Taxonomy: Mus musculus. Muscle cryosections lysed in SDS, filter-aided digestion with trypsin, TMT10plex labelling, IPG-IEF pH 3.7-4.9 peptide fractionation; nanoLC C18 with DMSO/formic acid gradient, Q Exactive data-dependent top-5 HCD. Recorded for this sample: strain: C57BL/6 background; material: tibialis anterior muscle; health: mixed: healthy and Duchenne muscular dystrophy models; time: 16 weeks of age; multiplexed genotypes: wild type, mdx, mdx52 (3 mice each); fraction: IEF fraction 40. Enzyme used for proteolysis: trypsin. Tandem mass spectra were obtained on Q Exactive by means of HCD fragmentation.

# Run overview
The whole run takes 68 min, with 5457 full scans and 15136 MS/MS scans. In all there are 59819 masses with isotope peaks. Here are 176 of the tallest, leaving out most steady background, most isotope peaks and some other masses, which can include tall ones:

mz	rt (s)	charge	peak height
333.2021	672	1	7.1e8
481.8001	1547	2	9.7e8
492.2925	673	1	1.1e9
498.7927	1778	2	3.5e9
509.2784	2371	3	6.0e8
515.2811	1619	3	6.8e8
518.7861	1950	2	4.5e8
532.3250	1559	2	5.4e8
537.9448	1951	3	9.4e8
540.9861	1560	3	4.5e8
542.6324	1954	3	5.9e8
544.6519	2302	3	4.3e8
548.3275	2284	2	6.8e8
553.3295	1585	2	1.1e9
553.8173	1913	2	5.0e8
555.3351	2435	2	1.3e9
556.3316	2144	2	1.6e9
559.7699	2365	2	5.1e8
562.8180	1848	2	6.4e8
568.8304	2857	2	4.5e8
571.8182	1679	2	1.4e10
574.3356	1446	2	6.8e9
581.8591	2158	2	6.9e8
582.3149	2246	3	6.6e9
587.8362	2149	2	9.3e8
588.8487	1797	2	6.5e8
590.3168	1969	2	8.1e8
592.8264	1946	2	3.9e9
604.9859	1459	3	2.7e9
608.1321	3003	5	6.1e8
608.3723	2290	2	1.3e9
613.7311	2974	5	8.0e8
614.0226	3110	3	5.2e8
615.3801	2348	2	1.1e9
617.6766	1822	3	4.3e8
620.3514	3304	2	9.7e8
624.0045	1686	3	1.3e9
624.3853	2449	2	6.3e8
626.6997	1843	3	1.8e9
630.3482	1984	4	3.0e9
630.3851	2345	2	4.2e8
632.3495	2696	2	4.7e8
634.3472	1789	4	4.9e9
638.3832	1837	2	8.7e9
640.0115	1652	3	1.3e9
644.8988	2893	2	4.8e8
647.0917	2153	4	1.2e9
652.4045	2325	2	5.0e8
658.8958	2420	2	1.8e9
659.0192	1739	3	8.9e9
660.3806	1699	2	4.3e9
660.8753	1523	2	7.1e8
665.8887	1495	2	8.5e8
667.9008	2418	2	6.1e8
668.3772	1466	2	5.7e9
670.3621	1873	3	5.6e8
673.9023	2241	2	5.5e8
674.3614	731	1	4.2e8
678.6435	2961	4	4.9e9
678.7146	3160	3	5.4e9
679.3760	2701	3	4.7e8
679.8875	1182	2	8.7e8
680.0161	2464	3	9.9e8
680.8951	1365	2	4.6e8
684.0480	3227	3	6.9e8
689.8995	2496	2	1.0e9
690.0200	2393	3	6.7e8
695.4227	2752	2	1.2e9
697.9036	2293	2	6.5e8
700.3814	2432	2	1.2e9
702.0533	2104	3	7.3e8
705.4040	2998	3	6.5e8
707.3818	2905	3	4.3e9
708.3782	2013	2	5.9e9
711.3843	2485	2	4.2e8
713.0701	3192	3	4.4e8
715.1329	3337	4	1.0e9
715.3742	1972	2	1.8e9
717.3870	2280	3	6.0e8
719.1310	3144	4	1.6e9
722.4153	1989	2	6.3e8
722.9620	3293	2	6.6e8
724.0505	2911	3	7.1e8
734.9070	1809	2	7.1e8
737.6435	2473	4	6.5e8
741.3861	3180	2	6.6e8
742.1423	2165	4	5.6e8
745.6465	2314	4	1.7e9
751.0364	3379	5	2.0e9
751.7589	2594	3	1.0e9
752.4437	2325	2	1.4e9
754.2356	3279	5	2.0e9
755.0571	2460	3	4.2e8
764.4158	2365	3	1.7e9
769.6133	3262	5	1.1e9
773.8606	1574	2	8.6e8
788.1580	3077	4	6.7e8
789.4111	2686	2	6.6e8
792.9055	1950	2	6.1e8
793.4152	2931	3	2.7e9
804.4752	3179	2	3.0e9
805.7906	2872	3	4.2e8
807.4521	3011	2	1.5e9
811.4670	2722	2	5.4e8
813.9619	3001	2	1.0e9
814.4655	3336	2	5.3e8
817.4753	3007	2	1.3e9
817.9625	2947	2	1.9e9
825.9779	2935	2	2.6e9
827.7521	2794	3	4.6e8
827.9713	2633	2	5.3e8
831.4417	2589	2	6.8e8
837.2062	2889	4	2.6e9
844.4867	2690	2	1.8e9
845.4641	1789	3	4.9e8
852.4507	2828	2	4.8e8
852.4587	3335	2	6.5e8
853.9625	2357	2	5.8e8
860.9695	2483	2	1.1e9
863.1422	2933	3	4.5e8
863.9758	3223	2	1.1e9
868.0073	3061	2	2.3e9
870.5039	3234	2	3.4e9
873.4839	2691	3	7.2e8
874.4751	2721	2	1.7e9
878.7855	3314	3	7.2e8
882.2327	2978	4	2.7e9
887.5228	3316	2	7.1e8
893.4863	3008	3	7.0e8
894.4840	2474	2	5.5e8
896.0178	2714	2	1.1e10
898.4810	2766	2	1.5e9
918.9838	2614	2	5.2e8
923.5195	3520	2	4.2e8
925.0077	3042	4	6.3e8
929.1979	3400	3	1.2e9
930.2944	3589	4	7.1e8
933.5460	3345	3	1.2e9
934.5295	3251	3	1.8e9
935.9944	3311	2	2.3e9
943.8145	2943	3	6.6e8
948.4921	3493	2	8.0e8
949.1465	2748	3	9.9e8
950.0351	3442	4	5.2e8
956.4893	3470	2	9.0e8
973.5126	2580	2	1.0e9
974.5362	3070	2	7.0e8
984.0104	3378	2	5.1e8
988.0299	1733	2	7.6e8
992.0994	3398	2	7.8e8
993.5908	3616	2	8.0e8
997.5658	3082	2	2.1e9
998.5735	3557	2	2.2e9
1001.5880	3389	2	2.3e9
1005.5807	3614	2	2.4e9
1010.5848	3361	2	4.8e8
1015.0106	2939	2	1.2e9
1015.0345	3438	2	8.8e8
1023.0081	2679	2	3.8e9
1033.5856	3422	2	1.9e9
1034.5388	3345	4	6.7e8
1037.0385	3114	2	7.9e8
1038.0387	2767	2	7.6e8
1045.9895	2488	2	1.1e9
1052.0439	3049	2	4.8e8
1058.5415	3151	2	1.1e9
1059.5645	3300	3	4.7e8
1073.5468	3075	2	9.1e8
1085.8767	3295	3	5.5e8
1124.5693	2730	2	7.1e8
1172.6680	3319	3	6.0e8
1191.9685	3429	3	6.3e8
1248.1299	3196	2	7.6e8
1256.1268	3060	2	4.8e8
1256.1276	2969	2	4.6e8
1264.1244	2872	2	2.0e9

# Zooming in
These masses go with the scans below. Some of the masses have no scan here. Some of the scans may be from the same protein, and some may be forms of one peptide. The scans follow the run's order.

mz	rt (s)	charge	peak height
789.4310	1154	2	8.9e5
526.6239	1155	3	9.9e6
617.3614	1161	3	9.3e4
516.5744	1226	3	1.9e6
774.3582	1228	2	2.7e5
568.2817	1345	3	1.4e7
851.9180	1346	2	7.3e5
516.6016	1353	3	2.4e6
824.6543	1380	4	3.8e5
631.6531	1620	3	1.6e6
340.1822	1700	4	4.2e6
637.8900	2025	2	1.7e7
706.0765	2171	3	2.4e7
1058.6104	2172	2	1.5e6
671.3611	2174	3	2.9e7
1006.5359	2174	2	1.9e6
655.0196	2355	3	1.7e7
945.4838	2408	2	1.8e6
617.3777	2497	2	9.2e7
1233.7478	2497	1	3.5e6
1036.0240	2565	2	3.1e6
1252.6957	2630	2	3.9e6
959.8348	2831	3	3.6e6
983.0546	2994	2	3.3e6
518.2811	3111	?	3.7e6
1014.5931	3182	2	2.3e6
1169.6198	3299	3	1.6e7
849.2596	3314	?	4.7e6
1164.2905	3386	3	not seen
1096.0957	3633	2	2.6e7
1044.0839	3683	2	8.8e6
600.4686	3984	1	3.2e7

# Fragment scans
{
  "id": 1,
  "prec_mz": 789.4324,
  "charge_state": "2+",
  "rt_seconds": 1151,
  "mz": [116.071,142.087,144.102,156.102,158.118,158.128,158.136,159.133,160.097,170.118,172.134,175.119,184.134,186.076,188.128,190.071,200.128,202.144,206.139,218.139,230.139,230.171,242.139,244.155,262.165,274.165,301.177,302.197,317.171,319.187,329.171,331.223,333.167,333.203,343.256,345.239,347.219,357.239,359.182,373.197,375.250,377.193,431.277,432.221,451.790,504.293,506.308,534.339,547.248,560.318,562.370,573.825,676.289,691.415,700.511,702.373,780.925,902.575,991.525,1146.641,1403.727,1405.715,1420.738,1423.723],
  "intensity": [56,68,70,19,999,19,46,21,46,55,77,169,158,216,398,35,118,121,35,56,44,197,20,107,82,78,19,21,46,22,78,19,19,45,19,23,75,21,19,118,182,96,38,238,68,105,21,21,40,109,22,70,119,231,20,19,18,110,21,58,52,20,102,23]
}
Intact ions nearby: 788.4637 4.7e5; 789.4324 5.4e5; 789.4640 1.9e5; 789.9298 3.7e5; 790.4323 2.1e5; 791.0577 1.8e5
Likeliest peptide: (tmt)-LK(tmt)SDEDQER [near certain]
Peak identities:
y(1)	175.12
intact tag	230.17
b(1)	343.26
y(3)	432.22
b(4)(2+)	451.79
y(4)	547.25
b(6)(2+)	573.83
y(5)	676.29
b(2)	700.51
b(8)(2+)	702.37
p-NH3(2+)	780.93
b(4)	902.58
b(6)	1146.64

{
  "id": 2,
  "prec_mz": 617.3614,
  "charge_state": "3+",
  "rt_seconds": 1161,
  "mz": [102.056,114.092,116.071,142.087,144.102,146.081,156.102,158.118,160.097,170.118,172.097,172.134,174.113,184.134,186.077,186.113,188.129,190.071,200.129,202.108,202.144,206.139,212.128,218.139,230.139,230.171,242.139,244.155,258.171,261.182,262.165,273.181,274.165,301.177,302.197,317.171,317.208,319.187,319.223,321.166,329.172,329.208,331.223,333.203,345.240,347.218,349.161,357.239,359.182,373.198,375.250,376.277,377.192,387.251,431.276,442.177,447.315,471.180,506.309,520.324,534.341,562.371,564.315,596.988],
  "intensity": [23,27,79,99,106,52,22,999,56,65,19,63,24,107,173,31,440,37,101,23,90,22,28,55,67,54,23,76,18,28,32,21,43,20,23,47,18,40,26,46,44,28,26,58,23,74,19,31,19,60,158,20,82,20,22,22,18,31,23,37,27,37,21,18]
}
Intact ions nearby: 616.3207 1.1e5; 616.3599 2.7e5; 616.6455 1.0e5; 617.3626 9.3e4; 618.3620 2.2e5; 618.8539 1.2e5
Likeliest peptide: not identified

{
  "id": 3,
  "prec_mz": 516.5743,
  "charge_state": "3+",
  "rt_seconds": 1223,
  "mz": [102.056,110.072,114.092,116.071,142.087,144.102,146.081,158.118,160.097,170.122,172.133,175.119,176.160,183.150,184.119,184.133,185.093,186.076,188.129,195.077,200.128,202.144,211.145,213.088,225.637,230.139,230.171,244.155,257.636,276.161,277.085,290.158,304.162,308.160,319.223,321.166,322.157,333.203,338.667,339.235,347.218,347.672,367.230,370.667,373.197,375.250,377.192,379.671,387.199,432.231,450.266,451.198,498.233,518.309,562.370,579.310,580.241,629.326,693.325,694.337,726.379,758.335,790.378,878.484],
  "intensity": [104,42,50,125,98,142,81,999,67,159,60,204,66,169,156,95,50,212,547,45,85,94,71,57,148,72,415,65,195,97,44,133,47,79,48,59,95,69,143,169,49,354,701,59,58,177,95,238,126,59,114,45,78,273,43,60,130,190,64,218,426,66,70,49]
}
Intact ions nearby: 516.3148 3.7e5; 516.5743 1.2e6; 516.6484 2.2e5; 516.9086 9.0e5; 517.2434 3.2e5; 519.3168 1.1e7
Likeliest peptide: (tmt)-HM(ox)EDPLEM(ox)ER [near certain]
Peak identities:
immonium E	102.06
immonium H	110.07
y(1)	175.12
b(1)(2+)	184.12
intact tag	230.17
b(2)(2+)	257.64
y(2)	304.16
b(3)(2+)	322.16
a(1)	339.24
b(1)	367.23
b(4)-H2O(2+)	370.67
b(4)(2+)	379.67
y(3)-CH4SO	387.20
b(2)-CH4SO	450.27
y(3)	451.20
b(3)-CH4SO	579.31
y(4)	580.24
y(5)-CH4SO	629.33
y(5)	693.33
b(4)-CH4SO	694.34
y(6)-CH4SO	726.38
b(4)	758.34
y(6)	790.38

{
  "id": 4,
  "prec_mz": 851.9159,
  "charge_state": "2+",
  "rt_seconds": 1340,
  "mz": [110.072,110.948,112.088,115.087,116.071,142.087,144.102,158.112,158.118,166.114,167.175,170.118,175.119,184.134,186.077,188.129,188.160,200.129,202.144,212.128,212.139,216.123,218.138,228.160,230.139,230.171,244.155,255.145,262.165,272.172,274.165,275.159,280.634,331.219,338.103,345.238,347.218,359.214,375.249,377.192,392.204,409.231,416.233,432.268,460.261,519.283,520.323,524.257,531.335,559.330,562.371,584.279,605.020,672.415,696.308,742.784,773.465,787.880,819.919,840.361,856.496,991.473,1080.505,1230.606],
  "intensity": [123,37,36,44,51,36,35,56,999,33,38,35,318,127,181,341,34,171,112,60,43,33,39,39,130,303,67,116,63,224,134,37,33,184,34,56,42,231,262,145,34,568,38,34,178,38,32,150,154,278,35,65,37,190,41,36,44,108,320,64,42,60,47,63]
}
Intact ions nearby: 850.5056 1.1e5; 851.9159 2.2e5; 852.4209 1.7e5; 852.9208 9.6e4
Likeliest peptide: (tmt)-ETVITM(ox)SGDDHPR [near certain]
Peak identities:
immonium H	110.07
immonium R-NH3	112.09
y(1)	175.12
intact tag	230.17
y(2)-NH3	255.15
y(2)	272.17
a(1)	331.22
b(1)	359.21
y(3)-NH3	392.20
y(3)	409.23
a(2)	432.27
b(2)	460.26
y(4)	524.26
a(3)	531.34
b(3)	559.33
b(4)	672.42
y(6)	696.31
b(5)	773.47
p-CH4SO(2+)	819.92
b(6)-CH4SO	856.50
y(10)-CH4SO	1080.51
b(10)-CH4SO	1230.61

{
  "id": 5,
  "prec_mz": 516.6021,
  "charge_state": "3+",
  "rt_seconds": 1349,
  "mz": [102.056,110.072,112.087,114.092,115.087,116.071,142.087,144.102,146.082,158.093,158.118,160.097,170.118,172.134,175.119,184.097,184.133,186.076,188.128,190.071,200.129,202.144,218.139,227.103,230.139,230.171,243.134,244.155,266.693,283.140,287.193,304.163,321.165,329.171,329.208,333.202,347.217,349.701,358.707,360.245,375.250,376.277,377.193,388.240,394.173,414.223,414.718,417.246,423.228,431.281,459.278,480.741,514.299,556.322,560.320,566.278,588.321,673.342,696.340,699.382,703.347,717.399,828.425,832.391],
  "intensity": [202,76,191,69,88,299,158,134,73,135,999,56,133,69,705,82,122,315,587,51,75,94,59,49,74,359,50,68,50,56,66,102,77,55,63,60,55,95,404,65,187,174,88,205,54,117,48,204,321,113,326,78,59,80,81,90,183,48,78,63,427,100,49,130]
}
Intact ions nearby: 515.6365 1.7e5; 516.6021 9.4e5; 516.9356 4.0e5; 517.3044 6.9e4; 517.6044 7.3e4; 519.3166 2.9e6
Likeliest peptide: (tmt)-GTAEDEE(me)RLER [very likely]
Peak identities:
immonium E	102.06
immonium R-NH3	112.09
y(1)-NH3	158.09
y(1)	175.12
intact tag	230.17
internal-LE	243.13
b(1)	287.19
y(2)	304.16
y(5)-H2O(2+)	349.70
y(5)(2+)	358.71
a(2)	360.25
b(2)	388.24
y(6)-H2O(2+)	414.22
y(6)-NH3(2+)	414.72
y(3)	417.25
y(6)(2+)	423.23
a(3)	431.28
b(3)	459.28
y(7)(2+)	480.74
y(4)-NH3	556.32
b(8)(2+)	566.28
b(4)	588.32
y(5)-NH3	699.38
b(5)	703.35
y(6)-NH3	828.43
b(6)	832.39

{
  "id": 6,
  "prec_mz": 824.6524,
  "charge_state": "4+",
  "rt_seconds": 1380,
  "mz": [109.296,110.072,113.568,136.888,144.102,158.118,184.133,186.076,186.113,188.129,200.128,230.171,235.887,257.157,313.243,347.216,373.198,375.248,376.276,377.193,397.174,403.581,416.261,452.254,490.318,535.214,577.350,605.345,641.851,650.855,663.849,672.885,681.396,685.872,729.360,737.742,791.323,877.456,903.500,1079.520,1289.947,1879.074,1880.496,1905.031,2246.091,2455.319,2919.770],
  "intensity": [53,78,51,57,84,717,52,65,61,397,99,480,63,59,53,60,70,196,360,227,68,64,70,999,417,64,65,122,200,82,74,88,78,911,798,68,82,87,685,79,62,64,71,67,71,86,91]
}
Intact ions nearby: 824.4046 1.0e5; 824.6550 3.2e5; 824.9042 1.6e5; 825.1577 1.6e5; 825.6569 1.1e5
Likeliest peptide: (tmt)-HARPPDPPTTAPPDSSSSSTN(deam)SGSQDNK(tmt) selected as M+1 [very likely]
Peak identities:
immonium H	110.07
intact tag	230.17
y(1)	376.28
internal-PPDS	397.17
b(6)(2+)	452.25
y(2)	490.32
y(3)	605.35
b(11)(2+)	685.87
y(6)	877.46
b(6)	903.50
y(8)	1079.52

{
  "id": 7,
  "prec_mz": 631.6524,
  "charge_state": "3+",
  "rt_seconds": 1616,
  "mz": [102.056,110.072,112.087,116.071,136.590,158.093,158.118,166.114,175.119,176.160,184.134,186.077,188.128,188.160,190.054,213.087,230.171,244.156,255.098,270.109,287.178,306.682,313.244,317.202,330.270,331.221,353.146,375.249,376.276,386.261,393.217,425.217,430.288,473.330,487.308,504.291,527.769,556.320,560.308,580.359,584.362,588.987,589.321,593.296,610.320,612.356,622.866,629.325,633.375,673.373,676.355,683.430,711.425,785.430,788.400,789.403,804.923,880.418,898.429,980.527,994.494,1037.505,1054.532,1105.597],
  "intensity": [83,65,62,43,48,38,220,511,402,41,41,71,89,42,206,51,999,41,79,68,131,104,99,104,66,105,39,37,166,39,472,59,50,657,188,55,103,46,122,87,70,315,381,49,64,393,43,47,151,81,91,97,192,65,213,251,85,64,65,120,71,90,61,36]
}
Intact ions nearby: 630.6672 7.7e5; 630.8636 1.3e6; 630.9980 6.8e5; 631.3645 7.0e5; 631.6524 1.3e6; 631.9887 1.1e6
Likeliest peptide: (ac)-M(ox)EK(tmt)VPGDM(ox)EIERR [near certain]
Peak identities:
immonium E	102.06
immonium R-NH3	112.09
y(1)-NH3	158.09
y(2)(2+)	166.11
y(1)	175.12
b(1)	190.05
intact tag	230.17
b(2)-CH4SO	255.10
y(4)(2+)	287.18
y(2)	331.22
y(6)-CH4SO(2+)	393.22
y(6)(2+)	425.22
y(4)-NH3	556.32
p-CH4SO(3+)	610.32
b(3)-CH4SO	612.36
b(3)	676.36
b(4)-CH4SO	711.43
y(6)-CH4SO	785.43
b(7)-CH4SO	980.53
y(9)-CH4SO	1054.53

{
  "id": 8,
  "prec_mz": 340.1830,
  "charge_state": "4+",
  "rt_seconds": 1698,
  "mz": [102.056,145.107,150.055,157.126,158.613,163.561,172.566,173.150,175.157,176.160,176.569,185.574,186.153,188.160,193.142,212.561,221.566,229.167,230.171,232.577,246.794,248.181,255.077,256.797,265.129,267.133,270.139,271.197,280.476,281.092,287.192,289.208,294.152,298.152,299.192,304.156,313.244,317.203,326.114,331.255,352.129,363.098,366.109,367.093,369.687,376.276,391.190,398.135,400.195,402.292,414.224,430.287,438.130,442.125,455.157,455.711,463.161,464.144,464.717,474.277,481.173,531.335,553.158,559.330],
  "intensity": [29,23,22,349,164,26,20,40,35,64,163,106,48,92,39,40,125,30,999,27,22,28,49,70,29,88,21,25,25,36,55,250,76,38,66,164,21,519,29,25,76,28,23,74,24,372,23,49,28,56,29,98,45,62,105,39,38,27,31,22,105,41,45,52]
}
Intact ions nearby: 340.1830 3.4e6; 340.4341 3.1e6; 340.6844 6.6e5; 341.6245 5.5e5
Likeliest peptide: (tmt)-SLEAQADK(tmt) plus a calcium ion in place of two protons (+37.947 Da), site not determined [very likely]
Peak identities:
immonium E	102.06
intact tag	230.17
y(2)(2+)	265.13
a(1)	289.21
b(1)	317.20
y(1)	376.28
y(5)-H2O(2+)	391.19
y(5)(2+)	400.20
a(2)	402.29
b(2)	430.29
y(6)-H2O(2+)	455.71
y(6)(2+)	464.72
a(3)	531.34
b(3)	559.33

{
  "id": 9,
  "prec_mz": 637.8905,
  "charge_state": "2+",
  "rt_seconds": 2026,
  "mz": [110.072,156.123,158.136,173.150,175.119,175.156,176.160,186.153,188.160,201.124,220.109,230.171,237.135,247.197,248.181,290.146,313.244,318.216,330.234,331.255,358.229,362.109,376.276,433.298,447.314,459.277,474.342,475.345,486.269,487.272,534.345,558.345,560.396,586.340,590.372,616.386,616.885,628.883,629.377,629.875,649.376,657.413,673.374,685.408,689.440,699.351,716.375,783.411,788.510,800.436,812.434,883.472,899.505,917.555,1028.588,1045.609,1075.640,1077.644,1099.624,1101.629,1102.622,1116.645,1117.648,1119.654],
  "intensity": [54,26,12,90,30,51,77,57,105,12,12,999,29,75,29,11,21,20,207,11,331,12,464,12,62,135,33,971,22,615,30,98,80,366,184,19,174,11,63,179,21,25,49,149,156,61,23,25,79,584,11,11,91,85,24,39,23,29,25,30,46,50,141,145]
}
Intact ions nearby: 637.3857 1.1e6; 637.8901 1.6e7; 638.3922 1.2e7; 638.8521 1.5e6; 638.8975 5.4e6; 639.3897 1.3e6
Likeliest peptide: (tmt)-QEVVDVK(tmt) [near certain]
Peak identities:
intact tag	230.17
a(1)	330.23
b(1)	358.23
y(1)	376.28
y(6)(2+)	459.28
y(2)	475.35
b(2)	487.27
a(3)	558.35
b(3)	586.34
y(3)	590.37
p-H2O(2+)	628.88
p-NH3(2+)	629.38
a(4)	657.41
b(4)	685.41
y(4)	689.44
b(5)-NH3	783.41
y(5)	788.51
b(5)	800.44
b(6)	899.51
y(6)	917.56

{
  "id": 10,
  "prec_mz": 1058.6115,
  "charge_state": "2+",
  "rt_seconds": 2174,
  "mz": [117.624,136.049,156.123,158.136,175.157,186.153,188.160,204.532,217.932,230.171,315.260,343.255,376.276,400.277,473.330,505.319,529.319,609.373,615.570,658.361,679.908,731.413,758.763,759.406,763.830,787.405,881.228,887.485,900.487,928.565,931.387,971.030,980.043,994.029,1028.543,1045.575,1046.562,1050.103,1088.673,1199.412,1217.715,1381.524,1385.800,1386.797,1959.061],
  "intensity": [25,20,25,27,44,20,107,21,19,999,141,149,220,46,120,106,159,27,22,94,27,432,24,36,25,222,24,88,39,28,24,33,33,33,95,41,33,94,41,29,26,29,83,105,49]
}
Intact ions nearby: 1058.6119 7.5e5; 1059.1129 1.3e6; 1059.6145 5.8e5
Likeliest peptide: (tmt)-IGEEEIQK(tmt)PEEK(tmt) [near certain]
Peak identities:
intact tag	230.17
a(1)	315.26
b(1)	343.26
y(1)	376.28
b(2)	400.28
y(2)	505.32
b(3)	529.32
b(4)	658.36
y(4)	731.41
a(5)	759.41
b(5)	787.41
y(11)(2+)	887.49
b(6)	900.49
b(7)	1028.54
p-NH3(2+)	1050.10
y(5)	1088.67
b(8)	1385.80
b(8)+i	1386.80

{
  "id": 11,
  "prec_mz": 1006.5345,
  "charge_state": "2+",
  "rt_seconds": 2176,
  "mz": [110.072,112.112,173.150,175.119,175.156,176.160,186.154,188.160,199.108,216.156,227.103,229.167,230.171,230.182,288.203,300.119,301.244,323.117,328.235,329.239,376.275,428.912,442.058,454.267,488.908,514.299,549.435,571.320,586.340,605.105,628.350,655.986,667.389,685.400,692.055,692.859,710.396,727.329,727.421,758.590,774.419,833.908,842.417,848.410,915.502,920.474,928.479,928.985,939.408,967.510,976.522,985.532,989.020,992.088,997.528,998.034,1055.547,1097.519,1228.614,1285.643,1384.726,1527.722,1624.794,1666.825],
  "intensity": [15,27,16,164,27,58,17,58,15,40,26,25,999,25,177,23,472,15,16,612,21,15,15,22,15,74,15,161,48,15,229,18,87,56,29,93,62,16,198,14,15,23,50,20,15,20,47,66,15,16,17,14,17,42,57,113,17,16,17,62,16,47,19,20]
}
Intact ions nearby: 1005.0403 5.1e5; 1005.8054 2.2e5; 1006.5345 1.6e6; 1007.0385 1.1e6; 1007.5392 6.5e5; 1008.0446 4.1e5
Likeliest peptide: (tmt)-VPSDSSLGTPDGRPELR [very likely]
Peak identities:
y(1)	175.12
internal-TP	199.11
internal-PE	227.10
intact tag	230.17
y(2)	288.20
internal-PSD	300.12
a(1)	301.24
b(1)	329.24
y(4)	514.30
b(4)	628.35
y(13)(2+)	692.86
y(6)-NH3	710.40
y(6)	727.42
y(16)-NH3(2+)	833.91
y(16)(2+)	842.42
b(7)	915.50
p-H2O(2+)	997.53
p-H2O(2+)+i	998.03
b(11)	1285.64
y(13)	1384.73

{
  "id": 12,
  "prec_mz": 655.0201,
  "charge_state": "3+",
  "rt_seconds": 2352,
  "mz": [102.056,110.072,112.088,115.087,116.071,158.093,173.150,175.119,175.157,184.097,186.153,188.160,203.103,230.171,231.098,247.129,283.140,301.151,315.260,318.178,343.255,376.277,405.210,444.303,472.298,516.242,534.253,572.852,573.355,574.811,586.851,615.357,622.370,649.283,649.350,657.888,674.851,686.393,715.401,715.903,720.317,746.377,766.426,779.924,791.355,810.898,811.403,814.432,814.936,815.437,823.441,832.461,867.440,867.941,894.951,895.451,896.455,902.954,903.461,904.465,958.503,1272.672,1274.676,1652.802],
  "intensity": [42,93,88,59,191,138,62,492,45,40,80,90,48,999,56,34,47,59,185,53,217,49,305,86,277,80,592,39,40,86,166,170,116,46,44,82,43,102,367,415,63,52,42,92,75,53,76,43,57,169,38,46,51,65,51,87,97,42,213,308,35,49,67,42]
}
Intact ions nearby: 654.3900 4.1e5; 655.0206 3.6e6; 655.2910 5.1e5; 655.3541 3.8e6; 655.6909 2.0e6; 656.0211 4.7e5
Likeliest peptide: (tmt)-LEE(me)AEK(tmt)AADESE(me)R [very likely]
Peak identities:
immonium E	102.06
immonium R-NH3	112.09
y(1)-NH3	158.09
y(1)	175.12
internal-SE(me)-CO	203.10
intact tag	230.17
internal-SE(me)	231.10
y(2)-NH3	301.15
a(1)	315.26
y(2)	318.18
b(1)	343.26
y(3)	405.21
a(2)	444.30
b(2)	472.30
y(4)-H2O	516.24
y(4)	534.25
y(8)(2+)	574.81
b(6)(2+)	586.85
b(3)	615.36
b(7)(2+)	622.37
y(5)	649.28
p-NH3(3+)	649.35
b(8)(2+)	657.89
y(10)(2+)	674.85
b(4)	686.39
b(9)(2+)	715.40
b(9)(2+)+i	715.90
y(6)	720.32
y(11)(2+)	746.38
b(10)(2+)	779.92
y(7)	791.36
y(12)(2+)	810.90
y(12)(2+)+i	811.40
b(11)-H2O(2+)	814.43
b(11)-H2O(2+)+i	814.94
b(5)	815.44
b(11)(2+)	823.44

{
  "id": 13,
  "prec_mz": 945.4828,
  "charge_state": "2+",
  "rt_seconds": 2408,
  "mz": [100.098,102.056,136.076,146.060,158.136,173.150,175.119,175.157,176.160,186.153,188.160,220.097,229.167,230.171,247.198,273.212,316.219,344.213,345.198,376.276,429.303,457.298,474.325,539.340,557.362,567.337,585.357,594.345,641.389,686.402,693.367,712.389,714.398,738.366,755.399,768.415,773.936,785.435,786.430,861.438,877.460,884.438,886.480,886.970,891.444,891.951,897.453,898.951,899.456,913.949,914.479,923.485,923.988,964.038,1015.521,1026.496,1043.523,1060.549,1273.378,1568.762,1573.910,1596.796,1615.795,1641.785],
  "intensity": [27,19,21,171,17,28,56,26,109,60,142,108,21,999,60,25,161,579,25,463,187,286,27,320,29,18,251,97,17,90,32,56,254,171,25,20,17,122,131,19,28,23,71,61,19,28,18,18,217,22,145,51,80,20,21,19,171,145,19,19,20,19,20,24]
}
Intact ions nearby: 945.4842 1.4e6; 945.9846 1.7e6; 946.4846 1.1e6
Likeliest peptide: none found

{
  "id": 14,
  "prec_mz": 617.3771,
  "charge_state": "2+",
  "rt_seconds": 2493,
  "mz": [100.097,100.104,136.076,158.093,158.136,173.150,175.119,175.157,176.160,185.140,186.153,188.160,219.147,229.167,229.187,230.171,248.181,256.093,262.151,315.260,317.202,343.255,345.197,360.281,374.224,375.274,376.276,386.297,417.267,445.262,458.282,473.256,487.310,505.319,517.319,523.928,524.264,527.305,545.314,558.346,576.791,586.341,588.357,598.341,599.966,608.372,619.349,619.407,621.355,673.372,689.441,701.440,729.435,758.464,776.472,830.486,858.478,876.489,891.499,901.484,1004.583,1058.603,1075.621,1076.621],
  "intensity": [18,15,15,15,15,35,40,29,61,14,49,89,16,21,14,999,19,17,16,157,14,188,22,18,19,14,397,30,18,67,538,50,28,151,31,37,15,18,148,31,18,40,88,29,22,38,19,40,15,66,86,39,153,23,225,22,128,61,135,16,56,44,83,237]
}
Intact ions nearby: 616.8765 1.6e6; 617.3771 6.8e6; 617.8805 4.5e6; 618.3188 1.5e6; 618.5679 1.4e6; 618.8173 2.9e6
Likeliest peptide: (tmt)-LDSALEK(tmt) [very likely]
Peak identities:
intact tag	230.17
a(1)	315.26
b(1)	343.26
y(1)	376.28
b(2)	458.28
y(2)-H2O	487.31
y(2)	505.32
a(3)	517.32
b(3)-H2O	527.31
b(3)	545.31
b(4)-H2O	598.34
p-H2O(2+)	608.37
y(4)	689.44
a(5)	701.44
b(5)	729.44
y(5)-H2O	758.46
y(5)	776.47
a(6)	830.49
b(6)	858.48
y(6)	891.50

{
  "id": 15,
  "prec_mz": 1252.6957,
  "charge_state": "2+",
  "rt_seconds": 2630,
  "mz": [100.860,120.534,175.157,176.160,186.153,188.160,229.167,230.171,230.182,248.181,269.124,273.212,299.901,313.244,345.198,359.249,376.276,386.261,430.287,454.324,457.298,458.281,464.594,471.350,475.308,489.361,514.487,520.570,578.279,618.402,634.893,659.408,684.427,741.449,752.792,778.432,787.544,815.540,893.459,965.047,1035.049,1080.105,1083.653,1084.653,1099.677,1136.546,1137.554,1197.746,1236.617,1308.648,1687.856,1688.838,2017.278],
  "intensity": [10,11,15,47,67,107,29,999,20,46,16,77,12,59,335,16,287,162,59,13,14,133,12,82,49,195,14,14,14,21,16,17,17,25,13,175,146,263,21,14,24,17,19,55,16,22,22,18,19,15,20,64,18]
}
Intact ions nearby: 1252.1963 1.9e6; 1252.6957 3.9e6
Likeliest peptide: (tmt)-DLK(tmt)PGN(deam)LAVNEDC(cam)ELK(tmt) selected as M+1 [likely]
Peak identities:
intact tag	230.17
b(1)	345.20
y(1)-NH3	359.25
y(1)	376.28
a(2)	430.29
b(2)	458.28
y(2)-H2O	471.35
y(2)	489.36
y(3)	618.40
b(8)(2+)	634.89
b(9)(2+)	684.43
b(10)(2+)	741.45
y(4)	778.43
a(3)	787.54
b(3)	815.54
y(5)	893.46
y(15)(2+)	1080.11
b(6)	1084.65
y(7)	1136.55
y(7)+i	1137.55
b(7)	1197.75
y(13)	1688.84

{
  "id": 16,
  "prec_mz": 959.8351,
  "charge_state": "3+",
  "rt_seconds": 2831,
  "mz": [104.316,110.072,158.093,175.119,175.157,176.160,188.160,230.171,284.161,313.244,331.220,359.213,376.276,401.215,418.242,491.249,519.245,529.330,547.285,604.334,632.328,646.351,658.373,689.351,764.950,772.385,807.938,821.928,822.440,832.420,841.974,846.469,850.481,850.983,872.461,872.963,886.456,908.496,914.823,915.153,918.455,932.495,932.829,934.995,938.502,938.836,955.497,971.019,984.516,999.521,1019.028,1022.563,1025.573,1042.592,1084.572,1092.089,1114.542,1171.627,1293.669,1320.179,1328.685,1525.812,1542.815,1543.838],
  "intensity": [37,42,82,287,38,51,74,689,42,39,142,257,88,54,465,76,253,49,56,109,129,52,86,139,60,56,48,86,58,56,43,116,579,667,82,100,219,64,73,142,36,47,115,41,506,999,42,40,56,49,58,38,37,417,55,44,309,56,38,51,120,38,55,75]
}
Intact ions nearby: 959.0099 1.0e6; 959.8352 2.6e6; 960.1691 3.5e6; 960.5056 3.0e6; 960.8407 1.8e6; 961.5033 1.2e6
Likeliest peptide: (tmt)-EC(cam)LGM(ox)NLDGNK(tmt)EPVSLVESGVR [near certain]
Peak identities:
y(1)-NH3	158.09
y(1)	175.12
intact tag	230.17
internal-PVS	284.16
a(1)	331.22
b(1)	359.21
y(4)-NH3	401.22
y(4)	418.24
a(2)	491.25
b(2)	519.25
internal-GNK(tmt)	529.33
y(5)	547.29
a(3)	604.33
b(3)	632.33
y(6)	646.35
internal-GNK(tmt)E	658.37
b(4)	689.35
y(12)(2+)	764.95
b(5)-CH4SO	772.39
y(14)-NH3(2+)	841.97
y(8)	846.47
y(14)(2+)	850.48
y(14)(2+)+i	850.98
b(12)(2+)	918.46
p-CH4SO(3+)	938.50
p-CH4SO(3+)+i	938.84
b(7)-CH4SO	999.52
y(10)-NH3	1025.57
y(10)	1042.59
b(8)-CH4SO	1114.54
y(11)	1171.63

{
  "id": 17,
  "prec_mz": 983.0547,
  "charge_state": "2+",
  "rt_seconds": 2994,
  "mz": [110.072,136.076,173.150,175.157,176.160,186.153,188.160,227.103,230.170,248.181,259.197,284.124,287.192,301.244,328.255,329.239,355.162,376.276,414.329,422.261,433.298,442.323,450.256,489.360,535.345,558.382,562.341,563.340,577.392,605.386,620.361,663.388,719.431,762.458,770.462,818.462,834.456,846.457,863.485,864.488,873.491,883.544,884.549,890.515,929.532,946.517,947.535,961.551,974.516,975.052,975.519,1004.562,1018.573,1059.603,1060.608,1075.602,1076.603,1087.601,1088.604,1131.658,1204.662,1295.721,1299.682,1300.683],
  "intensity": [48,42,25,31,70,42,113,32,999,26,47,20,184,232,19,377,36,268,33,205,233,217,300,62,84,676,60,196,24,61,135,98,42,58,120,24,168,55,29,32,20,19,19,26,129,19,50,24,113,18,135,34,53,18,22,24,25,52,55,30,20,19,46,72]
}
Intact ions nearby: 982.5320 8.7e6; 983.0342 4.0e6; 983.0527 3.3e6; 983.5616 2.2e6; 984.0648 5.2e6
Likeliest peptide: (tmt)-VLYNDLGAQVTEGK(tmt) [near certain]
Peak identities:
immonium Y	136.08
intact tag	230.17
a(1)	301.24
b(1)	329.24
y(1)	376.28
a(2)	414.33
y(2)	433.30
b(2)	442.32
y(3)	562.34
a(3)	577.39
b(3)	605.39
y(4)	663.39
b(4)	719.43
y(5)	762.46
b(5)	834.46
y(6)-NH3	873.49
y(6)	890.52
b(6)-H2O	929.53
b(6)	947.54
y(7)	961.55
b(7)	1004.56
y(8)	1018.57
b(8)	1075.60
b(8)+i	1076.60
y(9)	1131.66

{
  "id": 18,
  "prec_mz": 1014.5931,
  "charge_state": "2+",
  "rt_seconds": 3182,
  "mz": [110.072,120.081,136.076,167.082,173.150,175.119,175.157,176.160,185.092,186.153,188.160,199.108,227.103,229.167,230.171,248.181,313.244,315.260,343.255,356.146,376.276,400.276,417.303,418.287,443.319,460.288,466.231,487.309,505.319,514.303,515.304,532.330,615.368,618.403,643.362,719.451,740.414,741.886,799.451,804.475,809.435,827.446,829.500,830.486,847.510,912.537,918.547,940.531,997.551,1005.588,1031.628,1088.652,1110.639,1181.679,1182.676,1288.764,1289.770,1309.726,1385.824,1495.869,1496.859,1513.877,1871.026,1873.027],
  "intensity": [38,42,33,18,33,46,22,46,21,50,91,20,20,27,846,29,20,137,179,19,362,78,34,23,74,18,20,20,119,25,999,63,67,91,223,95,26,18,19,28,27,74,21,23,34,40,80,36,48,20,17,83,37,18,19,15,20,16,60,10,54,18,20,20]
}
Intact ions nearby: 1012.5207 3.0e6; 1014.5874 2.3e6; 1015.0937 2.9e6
Likeliest peptide: (tmt)-LGDQPSIGLAQTLEK(tmt) [near certain]
Peak identities:
internal-PS-H2O	167.08
internal-PS	185.09
intact tag	230.17
a(1)	315.26
b(1)	343.26
y(1)	376.28
b(2)	400.28
a(3)	487.31
y(2)	505.32
b(3)	515.30
a(4)	615.37
y(3)	618.40
b(4)	643.36
y(4)	719.45
b(5)	740.41
a(6)	799.45
b(6)-H2O	809.44
b(6)	827.45
y(5)-H2O	829.50
y(5)-NH3	830.49
y(5)	847.51
a(7)	912.54
y(6)	918.55
b(7)	940.53
b(8)	997.55
p-H2O(2+)	1005.59
y(7)	1031.63
y(8)	1088.65
b(9)	1110.64
b(10)	1181.68
b(10)+i	1182.68
y(10)	1288.76
y(10)+i	1289.77
b(11)	1309.73
y(11)	1385.82
y(12)-H2O	1495.87
y(12)-NH3	1496.86
y(12)	1513.88

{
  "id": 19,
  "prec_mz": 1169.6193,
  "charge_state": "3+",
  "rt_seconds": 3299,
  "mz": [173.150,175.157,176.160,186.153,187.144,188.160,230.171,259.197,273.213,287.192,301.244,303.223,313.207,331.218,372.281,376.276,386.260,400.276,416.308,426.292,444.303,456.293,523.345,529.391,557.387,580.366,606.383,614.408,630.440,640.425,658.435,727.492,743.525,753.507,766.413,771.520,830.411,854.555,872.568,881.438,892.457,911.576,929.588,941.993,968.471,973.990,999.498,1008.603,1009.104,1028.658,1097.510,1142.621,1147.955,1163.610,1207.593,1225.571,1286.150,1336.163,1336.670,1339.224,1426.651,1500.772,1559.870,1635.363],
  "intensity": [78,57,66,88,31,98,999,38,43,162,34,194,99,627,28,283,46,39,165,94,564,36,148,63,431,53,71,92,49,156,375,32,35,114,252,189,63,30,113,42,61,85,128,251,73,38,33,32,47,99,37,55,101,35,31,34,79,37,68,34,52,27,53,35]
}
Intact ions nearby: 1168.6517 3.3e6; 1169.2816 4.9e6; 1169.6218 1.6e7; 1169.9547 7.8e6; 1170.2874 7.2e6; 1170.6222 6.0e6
Likeliest peptide: (tmt)-TILTLTGVSSLEDVK(tmt)SNQESDC(cam)M(ox)FK(tmt) selected as M+1 [near certain]
Peak identities:
intact tag	230.17
a(1)	303.22
b(1)	331.22
y(1)	376.28
a(2)	416.31
b(2)-H2O	426.29
b(2)	444.30
y(2)	523.35
a(3)	529.39
b(3)	557.39
y(3)-CH4SO	606.38
a(4)	630.44
b(4)-H2O	640.43
b(4)	658.44
a(5)	743.53
b(5)-H2O	753.51
y(4)-CH4SO	766.41
b(5)	771.52
y(4)	830.41
b(6)-H2O	854.56
b(6)	872.57
y(5)-CH4SO	881.44
b(7)-H2O	911.58
b(7)	929.59
y(12)-CH4SO(2+)	941.99
y(6)-CH4SO	968.47
y(12)(2+)	973.99
b(15)(2+)	1008.60
b(15)(2+)+i	1009.10
b(8)	1028.66
y(7)-CH4SO	1097.51
p-CH4SO(3+)	1147.96
p-NH3(3+)	1163.61
y(8)-CH4SO	1225.57
y(10)-CH4SO	1426.65
b(13)	1559.87

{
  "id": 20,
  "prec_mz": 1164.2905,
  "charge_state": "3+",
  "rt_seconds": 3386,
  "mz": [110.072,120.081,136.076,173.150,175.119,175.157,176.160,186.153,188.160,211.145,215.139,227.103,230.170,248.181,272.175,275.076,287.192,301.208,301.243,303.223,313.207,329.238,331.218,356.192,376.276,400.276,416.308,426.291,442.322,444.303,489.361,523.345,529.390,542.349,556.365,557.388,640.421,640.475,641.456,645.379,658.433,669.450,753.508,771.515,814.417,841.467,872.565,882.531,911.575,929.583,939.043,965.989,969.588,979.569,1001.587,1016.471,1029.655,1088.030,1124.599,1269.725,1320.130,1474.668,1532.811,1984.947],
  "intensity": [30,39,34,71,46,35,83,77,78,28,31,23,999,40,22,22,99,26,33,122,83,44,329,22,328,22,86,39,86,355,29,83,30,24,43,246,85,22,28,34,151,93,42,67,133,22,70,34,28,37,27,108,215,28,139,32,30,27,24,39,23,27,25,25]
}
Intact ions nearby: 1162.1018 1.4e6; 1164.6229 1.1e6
Likeliest peptide: (tmt)-TILTLTGVSSLEDVK(tmt)SNQESDC(cam)MFK(tmt) selected as M+1 [near certain]
Peak identities:
immonium F	120.08
internal-LT	215.14
intact tag	230.17
a(1)	303.22
b(1)	331.22
y(1)	376.28
a(2)	416.31
b(2)-H2O	426.29
b(2)	444.30
y(2)	523.35
a(3)	529.39
b(3)	557.39
b(4)-H2O	640.42
b(4)	658.43
b(5)-H2O	753.51
b(5)	771.52
y(4)	814.42
b(6)	872.57
b(7)-H2O	911.58
b(7)	929.58
y(12)(2+)	965.99
y(6)	1016.47
y(14)(2+)	1088.03

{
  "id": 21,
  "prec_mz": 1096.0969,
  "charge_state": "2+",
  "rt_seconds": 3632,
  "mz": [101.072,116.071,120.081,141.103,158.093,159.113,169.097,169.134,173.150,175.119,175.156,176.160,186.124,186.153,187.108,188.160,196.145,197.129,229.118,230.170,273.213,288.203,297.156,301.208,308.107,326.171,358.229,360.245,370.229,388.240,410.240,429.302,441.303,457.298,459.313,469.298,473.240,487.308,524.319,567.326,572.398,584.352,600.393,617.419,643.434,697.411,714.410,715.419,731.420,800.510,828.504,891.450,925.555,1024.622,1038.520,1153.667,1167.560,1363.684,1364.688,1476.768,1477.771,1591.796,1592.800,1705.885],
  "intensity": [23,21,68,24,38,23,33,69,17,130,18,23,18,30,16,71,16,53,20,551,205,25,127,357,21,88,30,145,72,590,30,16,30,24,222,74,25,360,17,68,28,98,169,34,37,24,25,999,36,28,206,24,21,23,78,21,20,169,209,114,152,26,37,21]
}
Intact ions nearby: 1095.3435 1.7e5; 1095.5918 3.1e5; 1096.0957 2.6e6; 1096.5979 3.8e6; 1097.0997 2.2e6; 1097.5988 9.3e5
Likeliest peptide: (tmt)-ASVLDLPVEFC(cam)FPAQLR [likely] / (tmt)-ASVLDLPVEFC(cam)FAPQLR [long shot]
The peaks leave doubt about the order of one residue pair.
Peak identities under the best match:
immonium Q	101.07
immonium F	120.08
internal-PA-CO	141.10
y(1)-NH3	158.09
internal-SV-CO	159.11
internal-PA	169.10
internal-PV-CO	169.13
y(1)	175.12
internal-SV	187.11
internal-PV	197.13
internal-LD	229.12
intact tag	230.17
a(1)	273.21
y(2)	288.20
internal-PAQ	297.16
b(1)	301.21
internal-FC(cam)	308.11
internal-DLP	326.17
a(2)	360.25
b(2)-H2O	370.23
b(2)	388.24
internal-PAQL	410.24
a(3)	459.31
b(3)-H2O	469.30
internal-PVEF	473.24
b(3)	487.31
y(5)-NH3	567.33
a(4)	572.40
y(5)	584.35
b(4)	600.39
b(5)-H2O	697.41
b(5)	715.42
y(6)	731.42
a(6)	800.51
b(6)	828.50
y(7)	891.45
b(7)	925.56
b(8)	1024.62
y(8)	1038.52
b(9)	1153.67
y(9)	1167.56
y(11)	1363.68
y(11)+i	1364.69
y(12)	1476.77
y(12)+i	1477.77
y(13)	1591.80
y(13)+i	1592.80

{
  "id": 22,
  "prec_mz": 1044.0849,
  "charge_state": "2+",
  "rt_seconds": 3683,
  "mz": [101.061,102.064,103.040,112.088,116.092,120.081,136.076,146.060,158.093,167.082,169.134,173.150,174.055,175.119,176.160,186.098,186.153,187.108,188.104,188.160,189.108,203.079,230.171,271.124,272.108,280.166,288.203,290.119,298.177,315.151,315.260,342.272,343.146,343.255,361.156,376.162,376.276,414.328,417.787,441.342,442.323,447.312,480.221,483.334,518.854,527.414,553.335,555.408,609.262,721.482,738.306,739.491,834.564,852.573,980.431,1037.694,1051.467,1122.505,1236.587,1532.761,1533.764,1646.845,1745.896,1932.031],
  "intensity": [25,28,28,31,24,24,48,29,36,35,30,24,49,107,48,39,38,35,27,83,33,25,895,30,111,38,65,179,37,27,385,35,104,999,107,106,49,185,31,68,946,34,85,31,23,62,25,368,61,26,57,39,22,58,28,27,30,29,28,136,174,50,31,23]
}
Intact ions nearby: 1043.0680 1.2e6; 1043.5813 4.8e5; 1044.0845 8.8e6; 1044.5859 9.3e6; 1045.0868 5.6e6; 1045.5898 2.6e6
Likeliest peptide: (tmt)-LVLPSLLAALEEESW(diox)R [very likely]
Peak identities:
immonium R-NH3	112.09
y(1)-NH3	158.09
y(1)	175.12
intact tag	230.17
internal-LPS-H2O	280.17
internal-LPS	298.18
a(1)	315.26
b(1)	343.26
y(2)-NH3	376.16
a(2)	414.33
b(2)	442.32
y(3)	480.22
a(3)	527.41
internal-PSLLAA	553.34
b(3)	555.41
y(4)	609.26
b(5)-H2O	721.48
y(5)	738.31
b(5)	739.49
b(6)-H2O	834.56
b(6)	852.57
y(7)	980.43
y(8)	1051.47
y(9)	1122.51
y(13)	1532.76
y(13)+i	1533.76

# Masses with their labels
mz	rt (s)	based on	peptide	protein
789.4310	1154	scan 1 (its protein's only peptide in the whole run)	(tmt)-LK(tmt)SDEDQER	Fkbp10 (rests on one peptide)
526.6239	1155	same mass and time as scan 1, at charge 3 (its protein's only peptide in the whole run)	(tmt)-LK(tmt)SDEDQER	Fkbp10 (rests on one peptide)
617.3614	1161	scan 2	no label	-
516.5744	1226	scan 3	(tmt)-HM(ox)EDPLEM(ox)ER	Cygb
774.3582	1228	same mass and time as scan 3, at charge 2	(tmt)-HM(ox)EDPLEM(ox)ER	Cygb
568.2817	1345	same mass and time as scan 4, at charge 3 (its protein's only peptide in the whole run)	(tmt)-ETVITM(ox)SGDDHPR	Lrp1 (rests on one peptide)
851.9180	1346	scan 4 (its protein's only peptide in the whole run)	(tmt)-ETVITM(ox)SGDDHPR	Lrp1 (rests on one peptide)
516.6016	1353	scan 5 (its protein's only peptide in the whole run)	(tmt)-GTAEDEE(me)RLER	Carnmt1 (rests on one peptide)
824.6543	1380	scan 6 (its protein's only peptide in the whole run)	(tmt)-HARPPDPPTTAPPDSSSSSTN(deam)SGSQDNK(tmt) selected as M+1	Trip10 (rests on one peptide)
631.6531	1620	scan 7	(ac)-M(ox)EK(tmt)VPGDM(ox)EIERR	Cygb
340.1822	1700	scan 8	(tmt)-SLEAQADK(tmt) with a calcium ion in place of two protons (+37.947 Da); the site is not settled	Tpm2
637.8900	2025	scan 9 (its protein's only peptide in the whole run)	(tmt)-QEVVDVK(tmt)	Erap1 (rests on one peptide)
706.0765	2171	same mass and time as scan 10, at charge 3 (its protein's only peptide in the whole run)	(tmt)-IGEEEIQK(tmt)PEEK(tmt)	Sf3a1 (rests on one peptide)
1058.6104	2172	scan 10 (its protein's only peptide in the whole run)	(tmt)-IGEEEIQK(tmt)PEEK(tmt)	Sf3a1 (rests on one peptide)
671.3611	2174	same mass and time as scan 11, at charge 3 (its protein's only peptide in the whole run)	(tmt)-VPSDSSLGTPDGRPELR	Trip10 (rests on one peptide)
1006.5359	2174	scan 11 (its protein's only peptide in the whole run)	(tmt)-VPSDSSLGTPDGRPELR	Trip10 (rests on one peptide)
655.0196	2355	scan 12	(tmt)-LEE(me)AEK(tmt)AADESE(me)R	Tpm2 (or a close relative)
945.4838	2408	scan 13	no label	-
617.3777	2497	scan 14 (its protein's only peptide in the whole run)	(tmt)-LDSALEK(tmt)	Afg3l2 (rests on one peptide)
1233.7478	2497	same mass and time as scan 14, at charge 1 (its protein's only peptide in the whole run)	(tmt)-LDSALEK(tmt)	Afg3l2 (rests on one peptide)
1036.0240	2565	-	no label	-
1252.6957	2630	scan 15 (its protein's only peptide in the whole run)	(tmt)-DLK(tmt)PGN(deam)LAVNEDC(cam)ELK(tmt) selected as M+1 (uncertain)	Mapk12 (or a close relative), if the peptide is right (rests on one peptide)
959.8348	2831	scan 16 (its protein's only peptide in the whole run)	(tmt)-EC(cam)LGM(ox)NLDGNK(tmt)EPVSLVESGVR	Thumpd3 (rests on one peptide)
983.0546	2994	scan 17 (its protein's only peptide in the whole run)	(tmt)-VLYNDLGAQVTEGK(tmt)	Utrn (rests on one peptide)
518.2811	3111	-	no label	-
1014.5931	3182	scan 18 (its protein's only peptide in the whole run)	(tmt)-LGDQPSIGLAQTLEK(tmt)	Mto1 (rests on one peptide)
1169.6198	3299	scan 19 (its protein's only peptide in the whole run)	(tmt)-TILTLTGVSSLEDVK(tmt)SNQESDC(cam)M(ox)FK(tmt) selected as M+1	Pgp (rests on one peptide)
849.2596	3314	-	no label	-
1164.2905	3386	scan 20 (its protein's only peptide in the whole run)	(tmt)-TILTLTGVSSLEDVK(tmt)SNQESDC(cam)MFK(tmt) selected as M+1	Pgp (rests on one peptide)
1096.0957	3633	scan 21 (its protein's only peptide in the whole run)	(tmt)-ASVLDLPVEFC(cam)FPAQLR (uncertain)	Mlip, if the peptide is right (rests on one peptide)
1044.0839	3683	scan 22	(tmt)-LVLPSLLAALEEESW(diox)R	Gcn1
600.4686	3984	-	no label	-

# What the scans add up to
- Scans 3 and 7: 2 peptides of Cytoglobin (Cygb, Q9CX80). These scans cover residues 1-13 and 65-74 of its 190 residues.
- Scans 6 and 11: 2 peptides of Cdc42-interacting protein 4 (Trip10, Q8CJ53). These scans cover residues 294-310 and 486-513 of its 603 residues.
- Scans 8 and 12: 2 peptides of Tropomyosin beta chain (Tpm2, P58774). These scans cover residues 113-125 and 206-213 of its 284 residues. 1 of the peptides could also come from a close relative.